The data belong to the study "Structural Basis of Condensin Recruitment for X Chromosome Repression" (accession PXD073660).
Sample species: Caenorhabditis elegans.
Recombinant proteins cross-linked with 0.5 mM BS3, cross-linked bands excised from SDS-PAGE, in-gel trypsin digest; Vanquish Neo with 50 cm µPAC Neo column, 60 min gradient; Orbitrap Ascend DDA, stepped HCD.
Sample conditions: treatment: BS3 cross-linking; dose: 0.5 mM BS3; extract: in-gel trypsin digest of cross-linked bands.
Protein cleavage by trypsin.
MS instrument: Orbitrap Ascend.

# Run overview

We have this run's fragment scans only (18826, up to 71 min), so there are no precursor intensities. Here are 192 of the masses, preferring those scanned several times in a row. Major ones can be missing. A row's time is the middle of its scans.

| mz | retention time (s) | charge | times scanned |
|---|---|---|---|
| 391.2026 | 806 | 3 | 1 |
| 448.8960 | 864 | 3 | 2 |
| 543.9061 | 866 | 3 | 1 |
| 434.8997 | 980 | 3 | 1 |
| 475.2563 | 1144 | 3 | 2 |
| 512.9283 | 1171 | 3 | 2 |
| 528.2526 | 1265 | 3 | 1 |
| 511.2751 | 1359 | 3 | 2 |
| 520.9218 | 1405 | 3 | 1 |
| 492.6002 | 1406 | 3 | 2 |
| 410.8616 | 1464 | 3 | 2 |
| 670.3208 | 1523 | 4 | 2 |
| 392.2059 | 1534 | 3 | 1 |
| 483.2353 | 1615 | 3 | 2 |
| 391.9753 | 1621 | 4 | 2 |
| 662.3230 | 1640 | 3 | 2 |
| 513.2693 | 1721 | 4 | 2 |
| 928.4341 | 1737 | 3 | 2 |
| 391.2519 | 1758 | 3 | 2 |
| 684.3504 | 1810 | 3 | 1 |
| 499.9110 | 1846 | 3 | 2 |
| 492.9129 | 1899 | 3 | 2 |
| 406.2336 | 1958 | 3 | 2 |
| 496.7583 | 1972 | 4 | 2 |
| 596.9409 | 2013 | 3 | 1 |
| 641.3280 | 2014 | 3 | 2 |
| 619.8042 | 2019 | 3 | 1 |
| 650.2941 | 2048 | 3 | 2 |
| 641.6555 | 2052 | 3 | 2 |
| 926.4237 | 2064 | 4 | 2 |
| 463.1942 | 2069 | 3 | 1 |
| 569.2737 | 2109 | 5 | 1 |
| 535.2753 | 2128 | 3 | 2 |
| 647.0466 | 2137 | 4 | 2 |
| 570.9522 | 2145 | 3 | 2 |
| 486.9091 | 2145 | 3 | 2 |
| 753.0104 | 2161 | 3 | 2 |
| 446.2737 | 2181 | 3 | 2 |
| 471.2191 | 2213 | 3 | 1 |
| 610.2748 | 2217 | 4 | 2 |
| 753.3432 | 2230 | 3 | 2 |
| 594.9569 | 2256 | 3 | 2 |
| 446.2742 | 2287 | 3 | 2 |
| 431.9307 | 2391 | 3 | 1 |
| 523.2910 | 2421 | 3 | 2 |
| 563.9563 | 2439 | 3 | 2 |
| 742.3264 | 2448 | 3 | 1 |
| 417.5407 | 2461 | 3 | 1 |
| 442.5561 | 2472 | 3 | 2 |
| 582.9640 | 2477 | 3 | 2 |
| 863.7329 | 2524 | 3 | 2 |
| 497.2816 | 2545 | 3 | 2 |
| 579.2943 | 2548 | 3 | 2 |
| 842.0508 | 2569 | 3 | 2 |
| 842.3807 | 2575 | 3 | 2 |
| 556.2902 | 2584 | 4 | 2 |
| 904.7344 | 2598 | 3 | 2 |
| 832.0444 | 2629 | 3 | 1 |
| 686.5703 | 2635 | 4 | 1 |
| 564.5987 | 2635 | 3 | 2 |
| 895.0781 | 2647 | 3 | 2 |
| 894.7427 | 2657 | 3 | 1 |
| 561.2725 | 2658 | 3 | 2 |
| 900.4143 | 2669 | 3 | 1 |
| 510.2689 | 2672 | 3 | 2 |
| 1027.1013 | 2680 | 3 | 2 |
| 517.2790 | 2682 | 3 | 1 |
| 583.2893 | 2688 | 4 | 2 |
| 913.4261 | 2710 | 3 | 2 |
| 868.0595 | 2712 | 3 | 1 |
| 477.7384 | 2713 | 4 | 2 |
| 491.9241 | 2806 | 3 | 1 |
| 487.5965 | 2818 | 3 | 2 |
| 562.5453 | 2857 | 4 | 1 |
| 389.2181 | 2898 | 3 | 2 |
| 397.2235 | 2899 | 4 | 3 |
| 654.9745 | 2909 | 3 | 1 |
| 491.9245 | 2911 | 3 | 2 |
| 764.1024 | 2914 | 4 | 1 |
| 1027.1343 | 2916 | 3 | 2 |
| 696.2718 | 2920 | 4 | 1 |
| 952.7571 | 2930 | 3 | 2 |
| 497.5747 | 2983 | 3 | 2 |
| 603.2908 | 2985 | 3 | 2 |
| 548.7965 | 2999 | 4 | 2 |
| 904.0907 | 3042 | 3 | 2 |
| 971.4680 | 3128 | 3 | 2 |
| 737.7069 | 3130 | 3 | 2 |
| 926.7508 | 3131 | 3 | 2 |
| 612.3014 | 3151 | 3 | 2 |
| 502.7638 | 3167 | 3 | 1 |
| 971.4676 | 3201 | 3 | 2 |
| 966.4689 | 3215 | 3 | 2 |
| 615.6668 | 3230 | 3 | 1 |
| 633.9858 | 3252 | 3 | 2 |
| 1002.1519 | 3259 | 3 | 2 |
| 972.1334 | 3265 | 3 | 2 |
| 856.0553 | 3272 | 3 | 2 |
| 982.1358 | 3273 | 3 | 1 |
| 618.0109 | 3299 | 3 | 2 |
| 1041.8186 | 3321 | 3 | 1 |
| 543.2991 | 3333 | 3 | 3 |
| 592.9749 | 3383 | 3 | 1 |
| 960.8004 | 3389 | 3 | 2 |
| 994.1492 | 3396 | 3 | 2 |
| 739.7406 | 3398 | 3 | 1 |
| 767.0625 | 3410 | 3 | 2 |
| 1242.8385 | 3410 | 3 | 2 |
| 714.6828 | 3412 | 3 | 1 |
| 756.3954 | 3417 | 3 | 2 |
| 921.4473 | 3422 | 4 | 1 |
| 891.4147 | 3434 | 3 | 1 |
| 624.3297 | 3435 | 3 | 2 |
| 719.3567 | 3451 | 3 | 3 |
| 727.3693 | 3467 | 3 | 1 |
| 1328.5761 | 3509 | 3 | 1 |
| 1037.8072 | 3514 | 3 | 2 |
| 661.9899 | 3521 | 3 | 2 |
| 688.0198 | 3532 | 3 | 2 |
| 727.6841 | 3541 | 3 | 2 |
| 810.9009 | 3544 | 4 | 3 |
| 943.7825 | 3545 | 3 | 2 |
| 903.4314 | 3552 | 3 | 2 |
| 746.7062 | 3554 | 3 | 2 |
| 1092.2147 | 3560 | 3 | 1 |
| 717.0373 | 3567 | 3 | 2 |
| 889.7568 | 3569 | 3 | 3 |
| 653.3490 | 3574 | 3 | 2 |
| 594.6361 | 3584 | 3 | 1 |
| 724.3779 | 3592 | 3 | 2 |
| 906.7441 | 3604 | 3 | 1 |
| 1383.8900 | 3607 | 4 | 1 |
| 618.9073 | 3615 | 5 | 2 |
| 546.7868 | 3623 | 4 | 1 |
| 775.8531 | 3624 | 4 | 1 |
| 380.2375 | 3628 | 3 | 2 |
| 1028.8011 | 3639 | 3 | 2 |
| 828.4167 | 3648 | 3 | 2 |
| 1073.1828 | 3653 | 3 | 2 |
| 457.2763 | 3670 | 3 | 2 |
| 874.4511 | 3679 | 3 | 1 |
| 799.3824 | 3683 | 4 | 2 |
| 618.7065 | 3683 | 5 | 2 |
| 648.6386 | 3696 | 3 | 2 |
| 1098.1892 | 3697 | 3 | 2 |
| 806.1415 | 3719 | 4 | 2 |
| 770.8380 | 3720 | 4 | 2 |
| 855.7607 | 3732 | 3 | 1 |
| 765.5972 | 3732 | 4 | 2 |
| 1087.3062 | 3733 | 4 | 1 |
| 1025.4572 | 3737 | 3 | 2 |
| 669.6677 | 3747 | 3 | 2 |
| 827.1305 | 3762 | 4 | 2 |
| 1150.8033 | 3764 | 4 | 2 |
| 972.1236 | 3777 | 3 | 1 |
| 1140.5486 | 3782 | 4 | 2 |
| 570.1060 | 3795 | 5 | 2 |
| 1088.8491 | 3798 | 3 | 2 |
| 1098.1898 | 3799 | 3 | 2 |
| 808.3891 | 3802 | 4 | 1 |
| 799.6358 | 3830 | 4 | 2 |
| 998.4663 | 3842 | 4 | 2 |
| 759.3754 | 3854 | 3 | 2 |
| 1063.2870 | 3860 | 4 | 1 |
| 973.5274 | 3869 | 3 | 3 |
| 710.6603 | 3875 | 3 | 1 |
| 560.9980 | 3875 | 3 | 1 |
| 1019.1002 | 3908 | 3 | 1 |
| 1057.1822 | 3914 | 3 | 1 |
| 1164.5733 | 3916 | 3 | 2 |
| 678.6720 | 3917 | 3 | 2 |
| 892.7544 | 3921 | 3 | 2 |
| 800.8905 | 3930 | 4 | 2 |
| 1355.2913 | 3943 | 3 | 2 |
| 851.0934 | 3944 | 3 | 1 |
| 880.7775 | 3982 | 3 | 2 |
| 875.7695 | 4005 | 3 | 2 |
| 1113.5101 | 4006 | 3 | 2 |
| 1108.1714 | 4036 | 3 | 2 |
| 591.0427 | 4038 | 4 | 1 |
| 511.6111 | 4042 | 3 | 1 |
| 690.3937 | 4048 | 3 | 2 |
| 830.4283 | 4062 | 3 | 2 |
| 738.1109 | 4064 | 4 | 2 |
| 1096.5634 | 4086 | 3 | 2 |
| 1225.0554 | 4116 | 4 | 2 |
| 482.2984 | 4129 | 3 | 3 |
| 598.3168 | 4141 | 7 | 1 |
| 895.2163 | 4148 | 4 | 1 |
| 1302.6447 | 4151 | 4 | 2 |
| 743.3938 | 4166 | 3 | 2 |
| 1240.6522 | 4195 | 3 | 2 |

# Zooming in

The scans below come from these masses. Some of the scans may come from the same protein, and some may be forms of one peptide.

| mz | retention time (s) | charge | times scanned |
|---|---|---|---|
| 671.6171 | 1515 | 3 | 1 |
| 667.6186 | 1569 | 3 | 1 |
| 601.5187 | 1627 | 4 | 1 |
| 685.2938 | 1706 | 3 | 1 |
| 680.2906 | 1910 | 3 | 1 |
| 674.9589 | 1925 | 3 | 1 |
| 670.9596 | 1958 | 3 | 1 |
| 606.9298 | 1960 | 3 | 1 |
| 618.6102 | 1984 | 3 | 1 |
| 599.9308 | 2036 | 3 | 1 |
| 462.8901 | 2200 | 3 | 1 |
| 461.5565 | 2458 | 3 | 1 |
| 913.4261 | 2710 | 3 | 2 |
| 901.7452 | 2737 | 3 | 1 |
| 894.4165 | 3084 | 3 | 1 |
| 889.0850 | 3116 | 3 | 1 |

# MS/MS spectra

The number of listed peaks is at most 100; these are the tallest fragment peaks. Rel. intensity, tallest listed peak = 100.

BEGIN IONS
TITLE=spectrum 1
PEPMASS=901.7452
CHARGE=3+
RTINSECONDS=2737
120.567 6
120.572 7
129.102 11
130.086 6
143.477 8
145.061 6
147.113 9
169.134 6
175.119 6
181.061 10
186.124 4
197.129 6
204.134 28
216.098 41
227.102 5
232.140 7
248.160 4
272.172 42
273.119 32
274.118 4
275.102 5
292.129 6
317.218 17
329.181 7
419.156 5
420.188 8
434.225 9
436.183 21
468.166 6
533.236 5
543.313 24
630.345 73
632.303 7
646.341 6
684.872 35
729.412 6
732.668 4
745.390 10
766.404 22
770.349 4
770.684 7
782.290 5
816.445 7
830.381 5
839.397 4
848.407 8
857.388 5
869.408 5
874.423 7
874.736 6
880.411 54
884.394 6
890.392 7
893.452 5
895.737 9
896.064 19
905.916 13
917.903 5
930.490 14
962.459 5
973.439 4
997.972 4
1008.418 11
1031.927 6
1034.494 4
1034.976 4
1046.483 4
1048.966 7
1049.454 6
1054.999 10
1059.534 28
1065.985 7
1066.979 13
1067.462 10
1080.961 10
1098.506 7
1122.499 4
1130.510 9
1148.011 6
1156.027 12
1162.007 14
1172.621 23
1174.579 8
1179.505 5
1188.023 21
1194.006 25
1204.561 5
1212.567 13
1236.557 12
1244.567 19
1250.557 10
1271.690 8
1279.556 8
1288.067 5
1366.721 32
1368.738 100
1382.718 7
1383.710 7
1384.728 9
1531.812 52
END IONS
Hits:
* SQLDENAIDEQESYRNM(+15.99)VPEIGK plus a sodium ion in place of a proton (+21.982 Da), site not determined (90%)
Source protein: Condensin complex subunit dpy-26 (dpy-26, G5EGE9)
Annotated peaks:
129.10	y1-H2O
130.09	y1-NH3
147.11	y1
186.12	y2-H2O
204.13	y2
216.10	b2
317.22	y3
329.18	b3
543.31	y5
839.40	y14-H2O^2+
848.41	y14^2+
880.41	parent-CH4SO^3+
895.74	parent-H2O^3+
896.06	parent-NH3^3+
905.92	y15^2+
962.46	y16^2+
997.97	y17^2+
1008.42	b9
1046.48	y18-NH3^2+
1055.00	y18^2+
1080.96	b18^2+
1098.51	y19-CH4SO^2+
1130.51	y19^2+
1156.03	y20-CH4SO^2+
1179.51	y20-NH3^2+
1188.02	y20^2+
1194.01	b20^2+
1212.57	y21-CH4SO^2+
1244.57	y21^2+
1250.56	b21^2+

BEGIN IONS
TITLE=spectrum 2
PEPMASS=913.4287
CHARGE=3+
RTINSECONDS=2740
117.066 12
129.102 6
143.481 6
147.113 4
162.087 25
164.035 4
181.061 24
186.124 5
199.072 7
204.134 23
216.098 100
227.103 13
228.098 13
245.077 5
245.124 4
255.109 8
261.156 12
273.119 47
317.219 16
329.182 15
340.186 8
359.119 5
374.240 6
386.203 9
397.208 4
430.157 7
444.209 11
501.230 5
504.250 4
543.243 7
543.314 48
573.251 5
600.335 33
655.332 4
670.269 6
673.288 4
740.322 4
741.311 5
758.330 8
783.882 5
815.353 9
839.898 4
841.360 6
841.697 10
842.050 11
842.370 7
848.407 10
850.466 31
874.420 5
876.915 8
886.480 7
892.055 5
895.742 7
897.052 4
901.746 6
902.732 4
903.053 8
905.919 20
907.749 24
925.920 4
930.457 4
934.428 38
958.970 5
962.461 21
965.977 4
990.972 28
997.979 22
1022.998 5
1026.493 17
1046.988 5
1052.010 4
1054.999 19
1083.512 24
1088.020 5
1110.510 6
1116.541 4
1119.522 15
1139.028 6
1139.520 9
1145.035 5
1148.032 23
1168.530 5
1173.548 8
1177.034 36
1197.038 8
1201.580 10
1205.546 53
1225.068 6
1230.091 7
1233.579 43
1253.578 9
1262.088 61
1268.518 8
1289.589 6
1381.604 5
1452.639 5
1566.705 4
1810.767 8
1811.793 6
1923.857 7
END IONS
Hits:
* SQLDENAIDE(+57.02)QESYRNM(+15.99)VPEIGK (40%)
* SQLDENAID(+57.02)EQESYRNM(+15.99)VPEIGK (30%)
* none of these (30%)
Source protein: Condensin complex subunit dpy-26 (dpy-26, G5EGE9), if the peptide is right
Annotated peaks (first sequence):
129.10	y1-H2O
147.11	y1
186.12	y2-H2O
199.07	b2-NH3
204.13	y2
216.10	b2
227.10	internal PE
245.08	internal DE
317.22	y3
329.18	b3
340.19	internal PEI
359.12	internal DEN
386.20	y7-H2O^2+
397.21	internal PEIG
430.16	internal DE(+57.02)Q
444.21	b4
543.24	internal IDE(+57.02)Q
543.31	y5
573.25	b5
655.33	y11^2+
670.27	b6-NH3
740.32	b7-H2O
741.31	b7-NH3
758.33	b7
783.88	y13^2+
876.92	y14^2+
907.75	parent-NH3^3+
925.92	y15-NH3^2+
934.43	y15^2+
958.97	y16-CH4SO^2+
990.97	y16^2+
1026.49	y17^2+
1083.51	y18^2+
1139.03	y19-H2O^2+
1139.52	y19-NH3^2+
1148.03	y19^2+
1173.55	y20-CH4SO^2+
1197.04	y20-NH3^2+
1205.55	y20^2+
1230.09	y21-CH4SO^2+
1253.58	y21-NH3^2+
1262.09	y21^2+

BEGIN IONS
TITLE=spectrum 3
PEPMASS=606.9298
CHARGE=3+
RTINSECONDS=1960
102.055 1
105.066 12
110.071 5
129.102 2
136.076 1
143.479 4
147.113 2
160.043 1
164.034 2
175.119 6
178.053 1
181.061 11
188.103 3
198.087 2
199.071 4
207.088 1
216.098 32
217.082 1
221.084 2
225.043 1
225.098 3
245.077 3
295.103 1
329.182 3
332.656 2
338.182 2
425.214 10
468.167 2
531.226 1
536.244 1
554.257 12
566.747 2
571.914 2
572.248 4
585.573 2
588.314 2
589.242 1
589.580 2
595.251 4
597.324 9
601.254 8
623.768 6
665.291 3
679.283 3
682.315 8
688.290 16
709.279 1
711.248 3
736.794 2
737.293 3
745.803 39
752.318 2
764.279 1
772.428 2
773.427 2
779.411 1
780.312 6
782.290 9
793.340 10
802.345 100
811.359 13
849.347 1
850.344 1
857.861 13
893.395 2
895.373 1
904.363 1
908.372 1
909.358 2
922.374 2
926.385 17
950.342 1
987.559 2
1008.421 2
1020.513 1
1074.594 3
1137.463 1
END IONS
Compared with scan 1, this peptide measures about 884.45 Da lighter. Recurring here: scan 1's b2, b3 and b9. Moved by the same mass, divided by the ion's charge: that scan's y19^2+ to 688.29 (y11^2+ here), y20^2+ to 745.80 (y12^2+ here), y21^2+ to 802.35 (y13^2+ here).
Hits:
* SQLDENAIDEQESYR with a sodium ion in place of a proton (+21.982 Da); the site is not settled (90%)
Source protein: Condensin complex subunit dpy-26 (dpy-26, G5EGE9)
Annotated peaks:
102.06	imm E
136.08	imm Y
175.12	y1
188.10	a2
198.09	b2-H2O
199.07	b2-NH3
216.10	b2
217.08	internal ES
245.08	internal DE
329.18	b3
332.66	y5-H2O^2+
338.18	y2
425.21	y3
536.24	y4-H2O
554.26	y4
601.25	parent-NH3^3+
665.29	y5-NH3
679.28	y11-H2O^2+
682.32	y5
688.29	y11^2+
709.28	b6
736.79	y12-H2O^2+
737.29	y12-NH3^2+
745.80	y12^2+
752.32	a7
780.31	b7
793.34	y6-H2O
802.35	y13^2+
811.36	y6
857.86	y14-NH3^2+
893.40	b8
908.37	y7-H2O
909.36	y7-NH3
926.39	y7
1008.42	b9
1137.46	b10

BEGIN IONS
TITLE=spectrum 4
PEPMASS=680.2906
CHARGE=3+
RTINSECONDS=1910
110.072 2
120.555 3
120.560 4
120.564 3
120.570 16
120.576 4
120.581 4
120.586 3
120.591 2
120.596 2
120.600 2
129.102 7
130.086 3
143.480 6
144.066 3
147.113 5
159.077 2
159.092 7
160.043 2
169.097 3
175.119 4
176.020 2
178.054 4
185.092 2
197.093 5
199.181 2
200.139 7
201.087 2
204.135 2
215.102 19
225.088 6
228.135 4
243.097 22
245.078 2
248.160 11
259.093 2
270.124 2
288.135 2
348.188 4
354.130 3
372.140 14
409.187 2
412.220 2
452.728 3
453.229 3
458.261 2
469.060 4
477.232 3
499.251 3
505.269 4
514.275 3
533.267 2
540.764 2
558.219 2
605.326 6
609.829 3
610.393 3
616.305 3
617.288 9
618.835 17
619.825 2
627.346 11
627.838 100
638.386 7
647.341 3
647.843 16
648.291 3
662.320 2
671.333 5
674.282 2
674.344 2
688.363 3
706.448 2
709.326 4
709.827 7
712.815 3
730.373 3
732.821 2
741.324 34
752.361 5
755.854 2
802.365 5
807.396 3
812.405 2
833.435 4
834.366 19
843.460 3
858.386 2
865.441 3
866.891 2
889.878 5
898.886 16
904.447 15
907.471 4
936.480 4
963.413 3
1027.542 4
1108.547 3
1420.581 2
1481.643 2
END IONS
Hits:
* (+42.01)-AEEWGEDDEAIM(+15.99)KNDTK (80%)
* none of these (20%)
Source protein: Condensin complex subunit dpy-26 (dpy-26, G5EGE9), if the peptide is right
Annotated peaks:
129.10	y1-H2O
130.09	y1-NH3
147.11	y1
159.09	imm W
215.10	a2
225.09	b2-H2O
243.10	b2
248.16	y2
354.13	b3-H2O
372.14	b3
477.23	y4
533.27	y9^2+
558.22	b4
605.33	y5
648.29	y11^2+
674.28	parent-H2O^3+
688.36	y6-CH4SO
709.33	y13-CH4SO^2+
712.82	y12^2+
741.32	y13^2+
752.36	y6
802.37	y14-CH4SO^2+
834.37	y14^2+
865.44	y7
866.89	y15-CH4SO^2+
889.88	y15-H2O^2+
898.89	y15^2+
936.48	y8
963.41	y16^2+
1481.64	y13

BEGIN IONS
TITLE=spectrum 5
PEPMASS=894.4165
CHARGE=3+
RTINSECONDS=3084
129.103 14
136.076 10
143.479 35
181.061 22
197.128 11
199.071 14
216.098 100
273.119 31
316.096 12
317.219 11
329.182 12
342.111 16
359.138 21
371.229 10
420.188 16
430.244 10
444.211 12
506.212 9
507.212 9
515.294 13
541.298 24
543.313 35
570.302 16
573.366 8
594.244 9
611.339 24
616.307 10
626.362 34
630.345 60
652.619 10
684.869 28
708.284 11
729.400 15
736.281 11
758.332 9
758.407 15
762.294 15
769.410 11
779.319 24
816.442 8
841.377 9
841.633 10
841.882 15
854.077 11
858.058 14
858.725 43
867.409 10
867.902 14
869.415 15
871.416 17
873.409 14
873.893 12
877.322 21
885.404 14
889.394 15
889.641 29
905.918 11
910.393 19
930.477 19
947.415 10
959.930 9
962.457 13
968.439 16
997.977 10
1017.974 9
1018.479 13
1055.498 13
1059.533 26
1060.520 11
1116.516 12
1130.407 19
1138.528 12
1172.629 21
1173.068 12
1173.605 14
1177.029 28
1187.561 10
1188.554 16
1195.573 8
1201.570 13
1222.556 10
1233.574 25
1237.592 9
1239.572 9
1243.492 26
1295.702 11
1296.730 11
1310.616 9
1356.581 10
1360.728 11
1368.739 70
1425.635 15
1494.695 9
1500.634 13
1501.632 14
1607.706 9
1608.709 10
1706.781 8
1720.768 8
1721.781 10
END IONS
Compared with scan 1, this peptide measures about 21.99 Da lighter. Shared peaks include that scan's b2, b3, y3, y5, y15^2+, y16^2+ and y17^2+. Moved by the same mass, divided by the ion's charge: that scan's y20^2+ to 1177.03, y21^2+ to 1233.57.
Hits:
* SQLDENAIDEQESYRNM(+15.99)VPEIGK (90%)
Source protein: Condensin complex subunit dpy-26 (dpy-26, G5EGE9)
Annotated peaks:
129.10	y1-H2O
136.08	imm Y
199.07	b2-NH3
216.10	b2
317.22	y3
329.18	b3
444.21	b4
543.31	y5
758.33	b7
871.42	b8
905.92	y15^2+
962.46	y16^2+
968.44	b9-H2O
997.98	y17^2+
1177.03	y20^2+
1201.57	y21-CH4SO^2+
1233.57	y21^2+

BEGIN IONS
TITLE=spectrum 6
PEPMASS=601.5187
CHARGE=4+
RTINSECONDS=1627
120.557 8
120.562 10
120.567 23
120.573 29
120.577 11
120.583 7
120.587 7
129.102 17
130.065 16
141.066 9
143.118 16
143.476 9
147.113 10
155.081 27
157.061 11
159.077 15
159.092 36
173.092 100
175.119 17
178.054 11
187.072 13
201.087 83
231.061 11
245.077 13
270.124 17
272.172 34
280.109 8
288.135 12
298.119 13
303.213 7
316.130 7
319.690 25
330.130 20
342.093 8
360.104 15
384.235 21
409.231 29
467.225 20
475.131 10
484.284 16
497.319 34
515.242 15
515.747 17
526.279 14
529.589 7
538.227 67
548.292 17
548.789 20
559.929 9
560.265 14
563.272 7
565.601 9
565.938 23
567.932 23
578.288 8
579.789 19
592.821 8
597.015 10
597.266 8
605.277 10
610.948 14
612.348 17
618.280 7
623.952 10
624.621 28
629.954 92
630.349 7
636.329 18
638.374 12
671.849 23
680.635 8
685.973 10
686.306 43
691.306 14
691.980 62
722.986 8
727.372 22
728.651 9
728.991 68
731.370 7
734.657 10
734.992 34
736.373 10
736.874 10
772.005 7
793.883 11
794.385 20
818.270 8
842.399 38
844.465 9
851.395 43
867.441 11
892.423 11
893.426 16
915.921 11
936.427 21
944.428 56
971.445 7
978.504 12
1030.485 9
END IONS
Hits:
* AEEWGEDDEAIM(+31.99)KNDTKHPR (90%)
Source protein: Condensin complex subunit dpy-26 (dpy-26, G5EGE9)
Annotated peaks:
159.08	internal GE-CO
159.09	imm W
173.09	a2
175.12	y1
187.07	internal GE
201.09	b2
231.06	internal DD
245.08	internal ED
272.17	y2
288.14	internal EW-CO
298.12	internal EW-H2O
316.13	internal EW
319.69	y5^2+
330.13	b3
342.09	internal EDD-H2O
360.10	internal EDD
409.23	y3
529.59	y13^3+
567.93	y14^3+
579.79	y9^2+
597.02	parent-H2O^4+
597.27	parent-NH3^4+
610.95	y15^3+
629.95	y16^3+
636.33	y10^2+
638.37	y5
671.85	y11^2+
691.98	y17^3+
727.37	y12-H2O^2+
734.99	y18^3+
736.37	y12^2+
736.87	y12^2+ 13C
793.88	y13^2+
794.39	y13^2+ 13C
842.40	y14-H2O^2+
851.40	y14^2+
867.44	y7
915.92	y15^2+
944.43	y16^2+
978.50	y8-NH3

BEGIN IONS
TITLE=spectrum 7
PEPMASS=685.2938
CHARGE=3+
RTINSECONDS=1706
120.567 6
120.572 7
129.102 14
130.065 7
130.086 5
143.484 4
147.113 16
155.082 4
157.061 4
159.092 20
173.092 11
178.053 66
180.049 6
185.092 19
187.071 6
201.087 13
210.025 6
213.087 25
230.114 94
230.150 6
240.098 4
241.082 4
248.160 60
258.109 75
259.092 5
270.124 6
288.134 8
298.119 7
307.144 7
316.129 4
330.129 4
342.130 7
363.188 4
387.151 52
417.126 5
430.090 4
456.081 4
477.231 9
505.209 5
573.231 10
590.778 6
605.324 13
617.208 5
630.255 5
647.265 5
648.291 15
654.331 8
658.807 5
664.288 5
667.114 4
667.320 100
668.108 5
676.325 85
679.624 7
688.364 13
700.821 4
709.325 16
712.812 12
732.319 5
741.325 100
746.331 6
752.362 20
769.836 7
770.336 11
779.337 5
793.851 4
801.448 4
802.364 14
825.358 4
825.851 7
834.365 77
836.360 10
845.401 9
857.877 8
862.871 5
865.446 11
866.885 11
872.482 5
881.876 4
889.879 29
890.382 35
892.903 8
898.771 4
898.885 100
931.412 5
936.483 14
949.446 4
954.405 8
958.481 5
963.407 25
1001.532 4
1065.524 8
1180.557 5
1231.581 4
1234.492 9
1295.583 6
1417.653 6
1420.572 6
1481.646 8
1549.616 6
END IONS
Hits:
* (+57.02)-AEEWGEDDEAIM(+15.99)KNDTK (80%)
* AE(+57.02)EWGEDDEAIM(+15.99)KNDTK (5%)
* none of these (15%)
Source protein: Condensin complex subunit dpy-26 (dpy-26, G5EGE9)
Annotated peaks (first sequence):
129.10	y1-H2O
130.09	y1-NH3
147.11	y1
159.09	imm W
173.09	y3-H2O^2+
187.07	internal GE
201.09	internal EA
230.11	a2
230.15	y2-H2O
240.10	b2-H2O
241.08	internal EE-H2O
248.16	y2
258.11	b2
259.09	internal EE
288.13	internal EW-CO
298.12	internal EW-H2O
316.13	internal EW
363.19	y3
387.15	b3
417.13	internal GEDD
477.23	y4
505.21	internal M(+15.99)KND
573.23	b4
590.78	y10^2+
605.32	y5
630.26	b5
648.29	y11^2+
679.62	parent-NH3^3+
688.36	y6-CH4SO
709.33	y13-CH4SO^2+
712.81	y12^2+
732.32	y13-H2O^2+
741.33	y13^2+
752.36	y6
801.45	y7-CH4SO
802.36	y14-CH4SO^2+
825.36	y14-H2O^2+
825.85	y14-NH3^2+
834.37	y14^2+
865.45	y7
866.89	y15-CH4SO^2+
872.48	y8-CH4SO
889.88	y15-H2O^2+
890.38	y15-H2O^2+ 13C
898.89	y15^2+
931.41	y16-CH4SO^2+
936.48	y8
954.41	y16-H2O^2+
963.41	y16^2+
1001.53	y9-CH4SO
1065.52	y9
1180.56	y10
1231.58	y11-CH4SO
1295.58	y11
1417.65	y13-CH4SO
1481.65	y13

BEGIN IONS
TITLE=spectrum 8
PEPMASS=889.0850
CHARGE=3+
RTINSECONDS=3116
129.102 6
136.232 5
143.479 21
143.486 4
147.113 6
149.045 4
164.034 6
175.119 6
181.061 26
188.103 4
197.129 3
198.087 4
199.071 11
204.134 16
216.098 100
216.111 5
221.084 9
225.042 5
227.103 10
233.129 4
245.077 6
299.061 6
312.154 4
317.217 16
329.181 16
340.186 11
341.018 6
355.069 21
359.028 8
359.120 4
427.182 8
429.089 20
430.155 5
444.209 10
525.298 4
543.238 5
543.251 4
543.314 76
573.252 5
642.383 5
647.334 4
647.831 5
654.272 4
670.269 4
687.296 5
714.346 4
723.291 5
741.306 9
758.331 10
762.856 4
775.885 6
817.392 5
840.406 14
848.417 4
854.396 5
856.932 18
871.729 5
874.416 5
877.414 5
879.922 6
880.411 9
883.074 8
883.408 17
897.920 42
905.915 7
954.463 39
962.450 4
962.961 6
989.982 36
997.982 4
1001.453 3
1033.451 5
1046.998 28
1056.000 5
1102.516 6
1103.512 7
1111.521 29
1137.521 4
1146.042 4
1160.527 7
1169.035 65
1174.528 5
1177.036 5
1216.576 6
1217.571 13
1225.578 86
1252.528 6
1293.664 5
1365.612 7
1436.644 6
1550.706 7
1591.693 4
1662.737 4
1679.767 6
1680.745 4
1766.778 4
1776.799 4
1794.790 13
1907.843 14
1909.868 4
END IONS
Against scan 5, this peptide measures about 15.99 Da lighter. The peaks in common include that scan's b2, b3, b4, b7, y3 and y5. Moved by the same mass, divided by the ion's charge: that scan's y15^2+ to 897.92, y16^2+ to 954.46, y17^2+ to 989.98, y20^2+ to 1169.04, y21^2+ to 1225.58.
Hits:
* SQLDENAIDEQESYRNMVPEIGK (99%)
Source protein: Condensin complex subunit dpy-26 (dpy-26, G5EGE9)
Annotated peaks:
129.10	y1-H2O
147.11	y1
188.10	a2
197.13	internal VP
198.09	b2-H2O
199.07	b2-NH3
204.13	y2
216.10	b2
227.10	internal PE
245.08	internal DE
312.15	b3-NH3
317.22	y3
329.18	b3
340.19	internal PEI
359.12	internal DEN
427.18	b4-NH3
430.16	internal DENA
444.21	b4
525.30	y5-H2O
543.31	y5
573.25	b5
642.38	y6
647.33	y11^2+
647.83	y11^2+ 13C
670.27	b6-NH3
687.30	b6
741.31	b7-NH3
758.33	b7
775.89	y13^2+
817.39	y21^3+
840.41	y14^2+
854.40	b8-NH3
883.07	parent-H2O^3+
883.41	parent-NH3^3+
897.92	y15^2+
954.46	y16^2+
989.98	y17^2+
1047.00	y18^2+
1102.52	y19-H2O^2+
1111.52	y19^2+
1160.53	y20-NH3^2+
1169.04	y20^2+
1216.58	y21-H2O^2+
1225.58	y21^2+
1293.66	y11

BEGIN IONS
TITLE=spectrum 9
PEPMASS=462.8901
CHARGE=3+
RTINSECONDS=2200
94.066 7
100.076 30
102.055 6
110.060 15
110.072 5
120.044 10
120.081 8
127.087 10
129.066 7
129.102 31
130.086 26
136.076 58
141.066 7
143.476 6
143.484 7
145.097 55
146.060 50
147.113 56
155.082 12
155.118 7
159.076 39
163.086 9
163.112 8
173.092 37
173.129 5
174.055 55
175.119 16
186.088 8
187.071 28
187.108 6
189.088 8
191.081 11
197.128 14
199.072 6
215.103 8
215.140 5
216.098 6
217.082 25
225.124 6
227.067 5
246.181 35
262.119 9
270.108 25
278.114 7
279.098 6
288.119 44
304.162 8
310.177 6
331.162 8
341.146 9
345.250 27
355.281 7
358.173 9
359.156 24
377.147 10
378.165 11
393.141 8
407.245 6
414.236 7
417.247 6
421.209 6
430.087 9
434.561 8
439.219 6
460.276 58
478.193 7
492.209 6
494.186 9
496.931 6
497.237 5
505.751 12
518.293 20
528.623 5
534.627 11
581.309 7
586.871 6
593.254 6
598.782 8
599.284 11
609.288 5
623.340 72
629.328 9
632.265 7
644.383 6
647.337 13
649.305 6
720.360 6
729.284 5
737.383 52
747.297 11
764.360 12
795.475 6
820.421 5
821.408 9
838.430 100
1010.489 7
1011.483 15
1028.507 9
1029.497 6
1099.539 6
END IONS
Hits:
* ATDAW(+3.99)TNYDVVK (90%)
Source protein: Condensin complex subunit dpy-26 (dpy-26, G5EGE9)
Annotated peaks:
129.10	y1-H2O
130.09	y1-NH3
136.08	imm Y
145.10	a2
147.11	y1
155.08	b2-H2O
159.08	internal DA-CO
173.09	b2
173.13	y3^2+
187.07	internal DA
187.11	internal DV-CO
189.09	internal TD-CO
199.07	internal TD-H2O
215.10	internal DV
216.10	internal TN
217.08	internal TD
246.18	y2
262.12	internal AW(+3.99)
270.11	b3-H2O
278.11	internal NY
279.10	internal YD
288.12	b3
331.16	a4
341.15	b4-H2O
345.25	y3
359.16	b4
377.15	internal DAW(+3.99)
378.17	internal YDV
393.14	internal NYD
460.28	y4
478.19	internal TDAW(+3.99)
492.21	internal NYDV
494.19	internal TNYD
505.75	y8-H2O^2+
598.78	y10-H2O^2+
599.28	y10-H2O^2+ 13C
623.34	y5
632.27	b6-H2O
649.31	y11-H2O^2+
720.36	y6-NH3
737.38	y6
747.30	b7-NH3
820.42	y7-H2O
821.41	y7-NH3
838.43	y7
1010.49	y8-H2O
1011.48	y8-NH3
1028.51	y8
1099.54	y9

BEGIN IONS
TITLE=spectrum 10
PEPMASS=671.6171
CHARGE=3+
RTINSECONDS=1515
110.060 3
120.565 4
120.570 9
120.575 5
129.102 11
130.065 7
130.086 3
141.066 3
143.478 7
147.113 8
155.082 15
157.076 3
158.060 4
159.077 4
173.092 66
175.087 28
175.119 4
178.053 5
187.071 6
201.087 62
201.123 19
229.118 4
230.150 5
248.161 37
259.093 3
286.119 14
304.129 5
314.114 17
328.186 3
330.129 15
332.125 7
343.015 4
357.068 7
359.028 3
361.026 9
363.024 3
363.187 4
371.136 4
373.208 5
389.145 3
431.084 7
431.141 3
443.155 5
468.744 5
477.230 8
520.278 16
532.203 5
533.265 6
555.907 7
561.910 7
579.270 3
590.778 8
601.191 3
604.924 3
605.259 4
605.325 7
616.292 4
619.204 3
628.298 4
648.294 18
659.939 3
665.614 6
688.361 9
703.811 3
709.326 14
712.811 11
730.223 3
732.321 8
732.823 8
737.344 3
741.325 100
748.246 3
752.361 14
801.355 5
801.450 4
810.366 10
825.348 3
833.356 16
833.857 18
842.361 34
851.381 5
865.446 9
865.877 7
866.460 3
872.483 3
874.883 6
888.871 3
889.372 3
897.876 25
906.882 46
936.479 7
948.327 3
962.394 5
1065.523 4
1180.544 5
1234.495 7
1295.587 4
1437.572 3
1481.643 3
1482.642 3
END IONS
Compared with scan 6, the neutral mass is about 390.22 Da lighter. The peaks in common include that scan's b2 and b3. Moved by the same mass, divided by the ion's charge: that scan's y5 to 248.16 (y2 here), y7 to 477.23 (y4 here), y17^3+ to 561.91 (y14^3+ here), y18^3+ to 604.92 (y15^3+ here).
Hits:
* AEEW(+15.99)GEDDEAIM(+15.99)KNDTK (90%)
Source protein: Condensin complex subunit dpy-26 (dpy-26, G5EGE9)
Annotated peaks:
129.10	y1-H2O
130.09	y1-NH3
147.11	y1
159.08	internal GE-CO
173.09	a2
187.07	internal GE
201.09	b2
230.15	y2-H2O
248.16	y2
259.09	internal EE
304.13	internal EW(+15.99)-CO
314.11	internal EW(+15.99)-H2O
330.13	b3
332.13	internal EW(+15.99)
363.19	y3
371.14	internal EW(+15.99)G-H2O
389.15	internal EW(+15.99)G
431.14	internal DDEA
468.74	y8^2+
477.23	y4
532.20	b4
533.27	y9^2+
561.91	y14^3+
590.78	y10^2+
604.92	y15^3+
605.26	y15^3+ 13C
605.33	y5
616.29	y11-CH4SO^2+
648.29	y11^2+
665.61	parent-H2O^3+
688.36	y6-CH4SO
703.81	y12-H2O^2+
709.33	y13-CH4SO^2+
712.81	y12^2+
732.32	y13-H2O^2+
732.82	y13-H2O^2+ 13C
741.33	y13^2+
752.36	y6
801.45	y7-CH4SO
810.37	y14-CH4SO^2+
833.36	y14-H2O^2+
833.86	y14-H2O^2+ 13C
842.36	y14^2+
865.45	y7
872.48	y8-CH4SO
874.88	y15-CH4SO^2+
897.88	y15-H2O^2+
906.88	y15^2+
936.48	y8
948.33	b8
962.39	y16-H2O^2+
1065.52	y9
1180.54	y10
1295.59	y11
1481.64	y13
1482.64	y13 13C

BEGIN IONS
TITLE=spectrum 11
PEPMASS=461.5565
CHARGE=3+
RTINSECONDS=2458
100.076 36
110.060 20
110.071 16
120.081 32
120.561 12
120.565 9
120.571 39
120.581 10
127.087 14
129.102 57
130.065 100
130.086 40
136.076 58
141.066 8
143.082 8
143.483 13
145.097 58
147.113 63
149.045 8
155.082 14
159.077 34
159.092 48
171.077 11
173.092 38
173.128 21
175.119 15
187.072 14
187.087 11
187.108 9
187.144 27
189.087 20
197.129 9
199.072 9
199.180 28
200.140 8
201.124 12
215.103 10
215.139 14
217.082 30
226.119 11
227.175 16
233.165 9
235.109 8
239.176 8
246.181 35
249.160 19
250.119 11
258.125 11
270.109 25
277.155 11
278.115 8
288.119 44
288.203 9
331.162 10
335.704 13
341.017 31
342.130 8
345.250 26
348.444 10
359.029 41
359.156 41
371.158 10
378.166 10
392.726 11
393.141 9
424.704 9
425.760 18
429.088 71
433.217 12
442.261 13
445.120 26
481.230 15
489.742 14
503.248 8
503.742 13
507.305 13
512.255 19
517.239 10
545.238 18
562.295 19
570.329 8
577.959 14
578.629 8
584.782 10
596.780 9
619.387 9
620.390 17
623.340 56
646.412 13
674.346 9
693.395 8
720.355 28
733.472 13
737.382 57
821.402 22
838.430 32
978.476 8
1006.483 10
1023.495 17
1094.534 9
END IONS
Relative to scan 9, the neutral mass is about 4.00 Da lighter. The peaks in common include scan 9's b4, y1, y2, y3, y3^2+, y5, y6 and y7.
Hits:
* ATDAWTNYDVVK (99%)
Source protein: Condensin complex subunit dpy-26 (dpy-26, G5EGE9)
Annotated peaks:
129.10	y1-H2O
130.09	y1-NH3
136.08	imm Y
145.10	a2
147.11	y1
155.08	b2-H2O
159.09	imm W
173.09	b2
173.13	y3^2+
246.18	y2
270.11	b3-H2O
288.12	b3
331.16	a4
345.25	y3
359.16	b4
378.17	internal YDV
393.14	internal NYD
442.26	y4-H2O
517.24	a5
545.24	b5
596.78	y10-H2O^2+
623.34	y5
720.36	y6-NH3
737.38	y6
821.40	y7-NH3
838.43	y7

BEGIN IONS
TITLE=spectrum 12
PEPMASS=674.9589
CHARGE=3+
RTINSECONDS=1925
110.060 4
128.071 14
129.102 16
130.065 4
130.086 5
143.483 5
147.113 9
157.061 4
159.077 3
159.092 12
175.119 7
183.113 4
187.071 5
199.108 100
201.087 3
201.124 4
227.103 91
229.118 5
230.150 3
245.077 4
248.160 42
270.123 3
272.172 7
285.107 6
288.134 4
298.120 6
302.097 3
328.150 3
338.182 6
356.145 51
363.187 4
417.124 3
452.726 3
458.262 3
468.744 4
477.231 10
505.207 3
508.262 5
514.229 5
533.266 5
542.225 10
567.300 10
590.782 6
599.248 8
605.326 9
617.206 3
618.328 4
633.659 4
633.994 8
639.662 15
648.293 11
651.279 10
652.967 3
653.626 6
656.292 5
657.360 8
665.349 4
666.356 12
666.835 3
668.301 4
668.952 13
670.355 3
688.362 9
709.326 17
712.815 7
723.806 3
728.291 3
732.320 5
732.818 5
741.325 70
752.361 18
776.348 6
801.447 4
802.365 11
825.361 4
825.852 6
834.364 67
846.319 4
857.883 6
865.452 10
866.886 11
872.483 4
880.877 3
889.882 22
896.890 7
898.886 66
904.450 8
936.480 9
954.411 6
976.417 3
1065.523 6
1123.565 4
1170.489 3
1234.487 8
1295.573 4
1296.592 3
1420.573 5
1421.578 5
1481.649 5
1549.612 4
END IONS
Compared with scan 10, the neutral mass is about 10.03 Da heavier. The peaks in common include that scan's y9, y9^2+, y10^2+, y11, y11^2+, y12^2+, y13 and y13^2+. Moved by the same mass: that scan's b4 to 542.23.
Hits:
* (+26.02)-AEEWGEDDEAIM(+15.99)KNDTK (80%)
* none of these (20%)
Source protein: Condensin complex subunit dpy-26 (dpy-26, G5EGE9), if the peptide is right
Annotated peaks:
129.10	y1-H2O
130.09	y1-NH3
147.11	y1
159.08	internal GE-CO
159.09	imm W
187.07	internal GE
199.11	a2
201.09	internal EA
227.10	b2
230.15	y2-H2O
245.08	internal ED
248.16	y2
302.10	internal GED
328.15	a3
356.15	b3
363.19	y3
417.12	internal GEDD
468.74	y8^2+
477.23	y4
505.21	internal M(+15.99)KND
514.23	a4
533.27	y9^2+
542.23	b4
590.78	y10^2+
599.25	b5
605.33	y5
648.29	y11^2+
653.63	parent-CH4SO^3+
668.95	parent-H2O^3+
688.36	y6-CH4SO
709.33	y13-CH4SO^2+
712.82	y12^2+
728.29	b6
732.32	y13-H2O^2+
732.82	y13-NH3^2+
741.33	y13^2+
752.36	y6
801.45	y7-CH4SO
802.37	y14-CH4SO^2+
825.36	y14-H2O^2+
825.85	y14-NH3^2+
834.36	y14^2+
865.45	y7
866.89	y15-CH4SO^2+
872.48	y8-CH4SO
889.88	y15-H2O^2+
898.89	y15^2+
936.48	y8
1065.52	y9
1295.57	y11
1481.65	y13

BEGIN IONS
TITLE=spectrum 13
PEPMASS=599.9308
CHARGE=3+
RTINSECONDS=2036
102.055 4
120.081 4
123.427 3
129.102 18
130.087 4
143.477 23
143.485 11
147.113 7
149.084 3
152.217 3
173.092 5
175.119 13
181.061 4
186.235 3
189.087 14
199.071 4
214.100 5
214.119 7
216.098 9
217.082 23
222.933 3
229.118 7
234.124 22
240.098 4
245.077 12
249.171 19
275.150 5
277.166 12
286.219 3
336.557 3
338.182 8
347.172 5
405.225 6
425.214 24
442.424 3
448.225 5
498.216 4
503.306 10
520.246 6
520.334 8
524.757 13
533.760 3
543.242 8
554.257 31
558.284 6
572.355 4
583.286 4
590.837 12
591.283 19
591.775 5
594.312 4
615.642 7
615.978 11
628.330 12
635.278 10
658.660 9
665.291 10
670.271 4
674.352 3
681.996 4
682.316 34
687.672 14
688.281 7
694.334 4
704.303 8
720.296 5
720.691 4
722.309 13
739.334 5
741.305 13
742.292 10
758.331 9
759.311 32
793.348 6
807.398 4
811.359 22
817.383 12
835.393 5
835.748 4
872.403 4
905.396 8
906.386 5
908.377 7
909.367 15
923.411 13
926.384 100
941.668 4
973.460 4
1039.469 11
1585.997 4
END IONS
Compared with scan 3, the neutral mass is about 21.00 Da lighter. Recurring here: that scan's y1, y2, y3, y4, y5, y6 and y7. Shifted by that mass: that scan's b6 to 688.28, b7 to 759.31, b8 to 872.40.
Hits:
* SQ(+0.98)LDENAIDEQESYR (55%)
* SQLDEN(+0.98)AIDEQESYR (40%)
Source protein: Condensin complex subunit dpy-26 (dpy-26, G5EGE9)
Annotated peaks (first sequence):
102.06	imm E
175.12	y1
189.09	a2
199.07	b2-H2O
217.08	b2
229.12	internal LD
245.08	internal DE
338.18	y2
425.21	y3
554.26	y4
665.29	y5-NH3
670.27	b6-H2O
682.32	y5
688.28	b6
741.31	b7-H2O
742.29	b7-NH3
759.31	b7
793.35	y6-H2O
811.36	y6
872.40	b8
908.38	y7-H2O
909.37	y7-NH3
926.38	y7
1039.47	y8

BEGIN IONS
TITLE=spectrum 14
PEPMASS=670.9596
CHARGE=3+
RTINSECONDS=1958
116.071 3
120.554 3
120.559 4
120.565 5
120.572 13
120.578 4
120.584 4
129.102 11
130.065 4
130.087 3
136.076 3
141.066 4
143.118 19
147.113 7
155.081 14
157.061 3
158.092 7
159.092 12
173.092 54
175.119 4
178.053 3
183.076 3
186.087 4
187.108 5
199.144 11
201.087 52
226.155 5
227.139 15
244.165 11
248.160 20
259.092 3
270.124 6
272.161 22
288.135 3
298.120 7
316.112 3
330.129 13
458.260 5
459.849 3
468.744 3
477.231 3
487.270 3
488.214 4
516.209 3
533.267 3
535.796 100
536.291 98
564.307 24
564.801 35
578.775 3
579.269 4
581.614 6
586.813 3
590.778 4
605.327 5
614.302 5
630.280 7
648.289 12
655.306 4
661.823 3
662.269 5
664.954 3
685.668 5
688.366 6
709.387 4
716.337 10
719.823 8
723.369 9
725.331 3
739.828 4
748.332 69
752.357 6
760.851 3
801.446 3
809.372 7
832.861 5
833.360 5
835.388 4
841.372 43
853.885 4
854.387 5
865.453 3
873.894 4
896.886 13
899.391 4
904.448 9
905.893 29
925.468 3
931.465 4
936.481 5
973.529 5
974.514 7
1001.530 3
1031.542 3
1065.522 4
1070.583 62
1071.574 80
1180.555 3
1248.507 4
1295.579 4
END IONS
Against scan 10, the neutral mass is about 1.97 Da lighter. The peaks in common include scan 10's y8, y8^2+, y9, y9^2+, y10, y10^2+, y11 and y11^2+. Moved by the same mass, divided by the ion's charge: scan 10's y14^2+ to 841.37, y15^2+ to 905.89.
Hits:
* AEEWGE(+14.02)DDEAIM(+15.99)KNDTK (90%)
Source protein: Condensin complex subunit dpy-26 (dpy-26, G5EGE9)
Annotated peaks:
116.07	y2-NH3^2+
129.10	y1-H2O
130.09	y1-NH3
147.11	y1
159.09	imm W
173.09	a2
183.08	b2-H2O
201.09	b2
248.16	y2
316.11	internal GE(+14.02)D
330.13	b3
468.74	y8^2+
477.23	y4
488.21	a4
516.21	b4
533.27	y9^2+
590.78	y10^2+
605.33	y5
648.29	y11^2+
664.95	parent-H2O^3+
688.37	y6-CH4SO
716.34	y13-CH4SO^2+
719.82	y12^2+
748.33	y13^2+
752.36	y6
801.45	y7-CH4SO
809.37	y14-CH4SO^2+
832.86	y14-NH3^2+
833.36	y14-NH3^2+ 13C
841.37	y14^2+
865.45	y7
873.89	y15-CH4SO^2+
896.89	y15-H2O^2+
905.89	y15^2+
936.48	y8
1001.53	y9-CH4SO
1065.52	y9
1180.56	y10
1295.58	y11

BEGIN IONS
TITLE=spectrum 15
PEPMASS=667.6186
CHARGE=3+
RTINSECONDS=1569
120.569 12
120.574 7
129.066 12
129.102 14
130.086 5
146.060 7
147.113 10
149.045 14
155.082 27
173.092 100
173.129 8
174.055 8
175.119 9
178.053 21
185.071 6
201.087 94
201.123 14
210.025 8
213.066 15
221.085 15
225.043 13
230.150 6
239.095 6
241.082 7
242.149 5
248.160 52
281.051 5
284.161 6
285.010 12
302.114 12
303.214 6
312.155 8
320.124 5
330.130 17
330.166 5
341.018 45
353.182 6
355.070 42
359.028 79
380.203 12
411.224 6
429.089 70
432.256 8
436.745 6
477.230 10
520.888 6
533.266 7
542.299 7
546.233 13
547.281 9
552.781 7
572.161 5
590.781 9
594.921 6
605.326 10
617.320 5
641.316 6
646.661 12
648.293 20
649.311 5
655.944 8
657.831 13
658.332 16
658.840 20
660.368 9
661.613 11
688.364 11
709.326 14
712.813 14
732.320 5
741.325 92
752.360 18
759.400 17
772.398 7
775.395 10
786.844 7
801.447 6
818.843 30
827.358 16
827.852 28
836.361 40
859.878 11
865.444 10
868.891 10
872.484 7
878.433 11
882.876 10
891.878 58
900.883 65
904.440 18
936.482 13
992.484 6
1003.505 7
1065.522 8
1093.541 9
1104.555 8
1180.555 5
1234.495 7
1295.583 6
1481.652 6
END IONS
Against scan 10, the neutral mass is about 12.00 Da lighter. Shared peaks include that scan's y9^2+, y10, y10^2+, y11, y11^2+, y12^2+, y13 and y13^2+. Shifted by that mass, divided by the ion's charge: that scan's y14^2+ to 836.36, y15^2+ to 900.88.
Hits:
* AEEW(+3.99)GEDDEAIM(+15.99)KNDTK (90%)
Source protein: Condensin complex subunit dpy-26 (dpy-26, G5EGE9)
Annotated peaks:
129.10	y1-H2O
130.09	y1-NH3
147.11	y1
173.09	a2
201.09	b2
230.15	y2-H2O
248.16	y2
302.11	internal EW(+3.99)-H2O
320.12	internal EW(+3.99)
330.13	b3
477.23	y4
533.27	y9^2+
590.78	y10^2+
605.33	y5
648.29	y11^2+
661.61	parent-H2O^3+
688.36	y6-CH4SO
709.33	y13-CH4SO^2+
712.81	y12^2+
732.32	y13-H2O^2+
741.33	y13^2+
752.36	y6
801.45	y7-CH4SO
827.36	y14-H2O^2+
827.85	y14-NH3^2+
836.36	y14^2+
865.44	y7
872.48	y8-CH4SO
891.88	y15-H2O^2+
900.88	y15^2+
936.48	y8
1065.52	y9
1180.56	y10
1295.58	y11
1481.65	y13

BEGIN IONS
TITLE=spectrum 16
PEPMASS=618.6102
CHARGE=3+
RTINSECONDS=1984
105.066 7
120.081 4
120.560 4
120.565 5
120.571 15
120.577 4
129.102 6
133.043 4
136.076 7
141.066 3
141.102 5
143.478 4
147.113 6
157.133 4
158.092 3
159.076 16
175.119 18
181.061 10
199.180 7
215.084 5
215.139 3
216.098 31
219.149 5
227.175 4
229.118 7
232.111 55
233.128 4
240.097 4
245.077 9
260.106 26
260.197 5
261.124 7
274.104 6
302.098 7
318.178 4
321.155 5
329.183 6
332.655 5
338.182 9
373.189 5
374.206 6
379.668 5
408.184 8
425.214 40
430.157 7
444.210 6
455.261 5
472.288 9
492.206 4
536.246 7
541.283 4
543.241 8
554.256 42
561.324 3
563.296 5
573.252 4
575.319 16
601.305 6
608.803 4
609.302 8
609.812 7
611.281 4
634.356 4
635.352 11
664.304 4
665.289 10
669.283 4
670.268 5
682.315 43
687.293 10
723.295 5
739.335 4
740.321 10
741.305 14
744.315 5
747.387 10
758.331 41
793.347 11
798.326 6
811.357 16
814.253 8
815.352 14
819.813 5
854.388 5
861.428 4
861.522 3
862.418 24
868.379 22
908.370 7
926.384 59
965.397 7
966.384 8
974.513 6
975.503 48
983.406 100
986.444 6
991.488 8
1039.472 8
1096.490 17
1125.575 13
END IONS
Relative to scan 3, this peptide measures about 35.04 Da heavier. The peaks in common include that scan's b2, b3, y1, y2, y3, y4, y5 and y6.
Hits:
* SQLDENAID(+57.02)EQESYR (55%)
* SQLDENAIDE(+57.02)QESYR (20%)
* none of these (25%)
Source protein: Condensin complex subunit dpy-26 (dpy-26, G5EGE9), if the peptide is right
Annotated peaks (first sequence):
136.08	imm Y
158.09	y1-NH3
175.12	y1
216.10	b2
229.12	internal LD
245.08	internal DE
274.10	internal D(+57.02)E-CO
302.10	internal D(+57.02)E
321.16	y2-NH3
329.18	b3
332.66	y5-H2O^2+
338.18	y2
408.18	y3-NH3
425.21	y3
430.16	internal D(+57.02)EQ
444.21	b4
492.21	y7^2+
536.25	y4-H2O
543.24	internal ID(+57.02)EQ
554.26	y4
573.25	b5
664.30	y5-H2O
665.29	y5-NH3
669.28	b6-H2O
670.27	b6-NH3
682.32	y5
687.29	b6
740.32	b7-H2O
741.31	b7-NH3
758.33	b7
793.35	y6-H2O
811.36	y6
854.39	b8-NH3
965.40	y7-H2O
966.38	y7-NH3
983.41	y7
1096.49	y8

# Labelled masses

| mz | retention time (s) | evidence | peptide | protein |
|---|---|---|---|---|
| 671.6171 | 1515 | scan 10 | AEEW(+15.99)GEDDEAIM(+15.99)KNDTK | dpy-26 |
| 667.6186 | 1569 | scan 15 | AEEW(+3.99)GEDDEAIM(+15.99)KNDTK | dpy-26 |
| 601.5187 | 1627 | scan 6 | AEEWGEDDEAIM(+31.99)KNDTKHPR | dpy-26 |
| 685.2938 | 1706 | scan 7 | (+57.02)-AEEWGEDDEAIM(+15.99)KNDTK (site uncertain) | dpy-26 |
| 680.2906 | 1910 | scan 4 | (+42.01)-AEEWGEDDEAIM(+15.99)KNDTK (uncertain) | dpy-26, if the peptide is right |
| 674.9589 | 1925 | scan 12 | (+26.02)-AEEWGEDDEAIM(+15.99)KNDTK (uncertain) | dpy-26, if the peptide is right |
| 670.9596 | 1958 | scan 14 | AEEWGE(+14.02)DDEAIM(+15.99)KNDTK | dpy-26 |
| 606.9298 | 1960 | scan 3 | SQLDENAIDEQESYR, carrying a sodium ion in place of a proton (+21.982 Da) at an undetermined site | dpy-26 |
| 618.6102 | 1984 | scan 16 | SQLDENAID(+57.02)EQESYR (uncertain) | dpy-26, if the peptide is right |
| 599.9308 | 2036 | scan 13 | SQ(+0.98)LDENAIDEQESYR (site uncertain) | dpy-26 |
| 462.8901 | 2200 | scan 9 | ATDAW(+3.99)TNYDVVK | dpy-26 |
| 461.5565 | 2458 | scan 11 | ATDAWTNYDVVK | dpy-26 |
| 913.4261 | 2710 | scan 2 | SQLDENAIDE(+57.02)QESYRNM(+15.99)VPEIGK (only a guess) | dpy-26, if the peptide is right |
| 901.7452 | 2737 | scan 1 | SQLDENAIDEQESYRNM(+15.99)VPEIGK and a sodium ion in place of a proton (+21.982 Da), position not fixed by the fragments | dpy-26 |
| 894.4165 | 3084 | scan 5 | SQLDENAIDEQESYRNM(+15.99)VPEIGK | dpy-26 |
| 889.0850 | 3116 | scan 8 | SQLDENAIDEQESYRNMVPEIGK | dpy-26 |

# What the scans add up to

- Scans 1, 3, 5, 6, 7, 8, 9, 10, 11, 13, 14 and 15: 5 peptides of Condensin complex subunit dpy-26 (dpy-26, G5EGE9). These scans cover residues 505-524, 534-545 and 554-576 of its 1263 residues. Scans 2, 4, 12 and 16 may belong here too.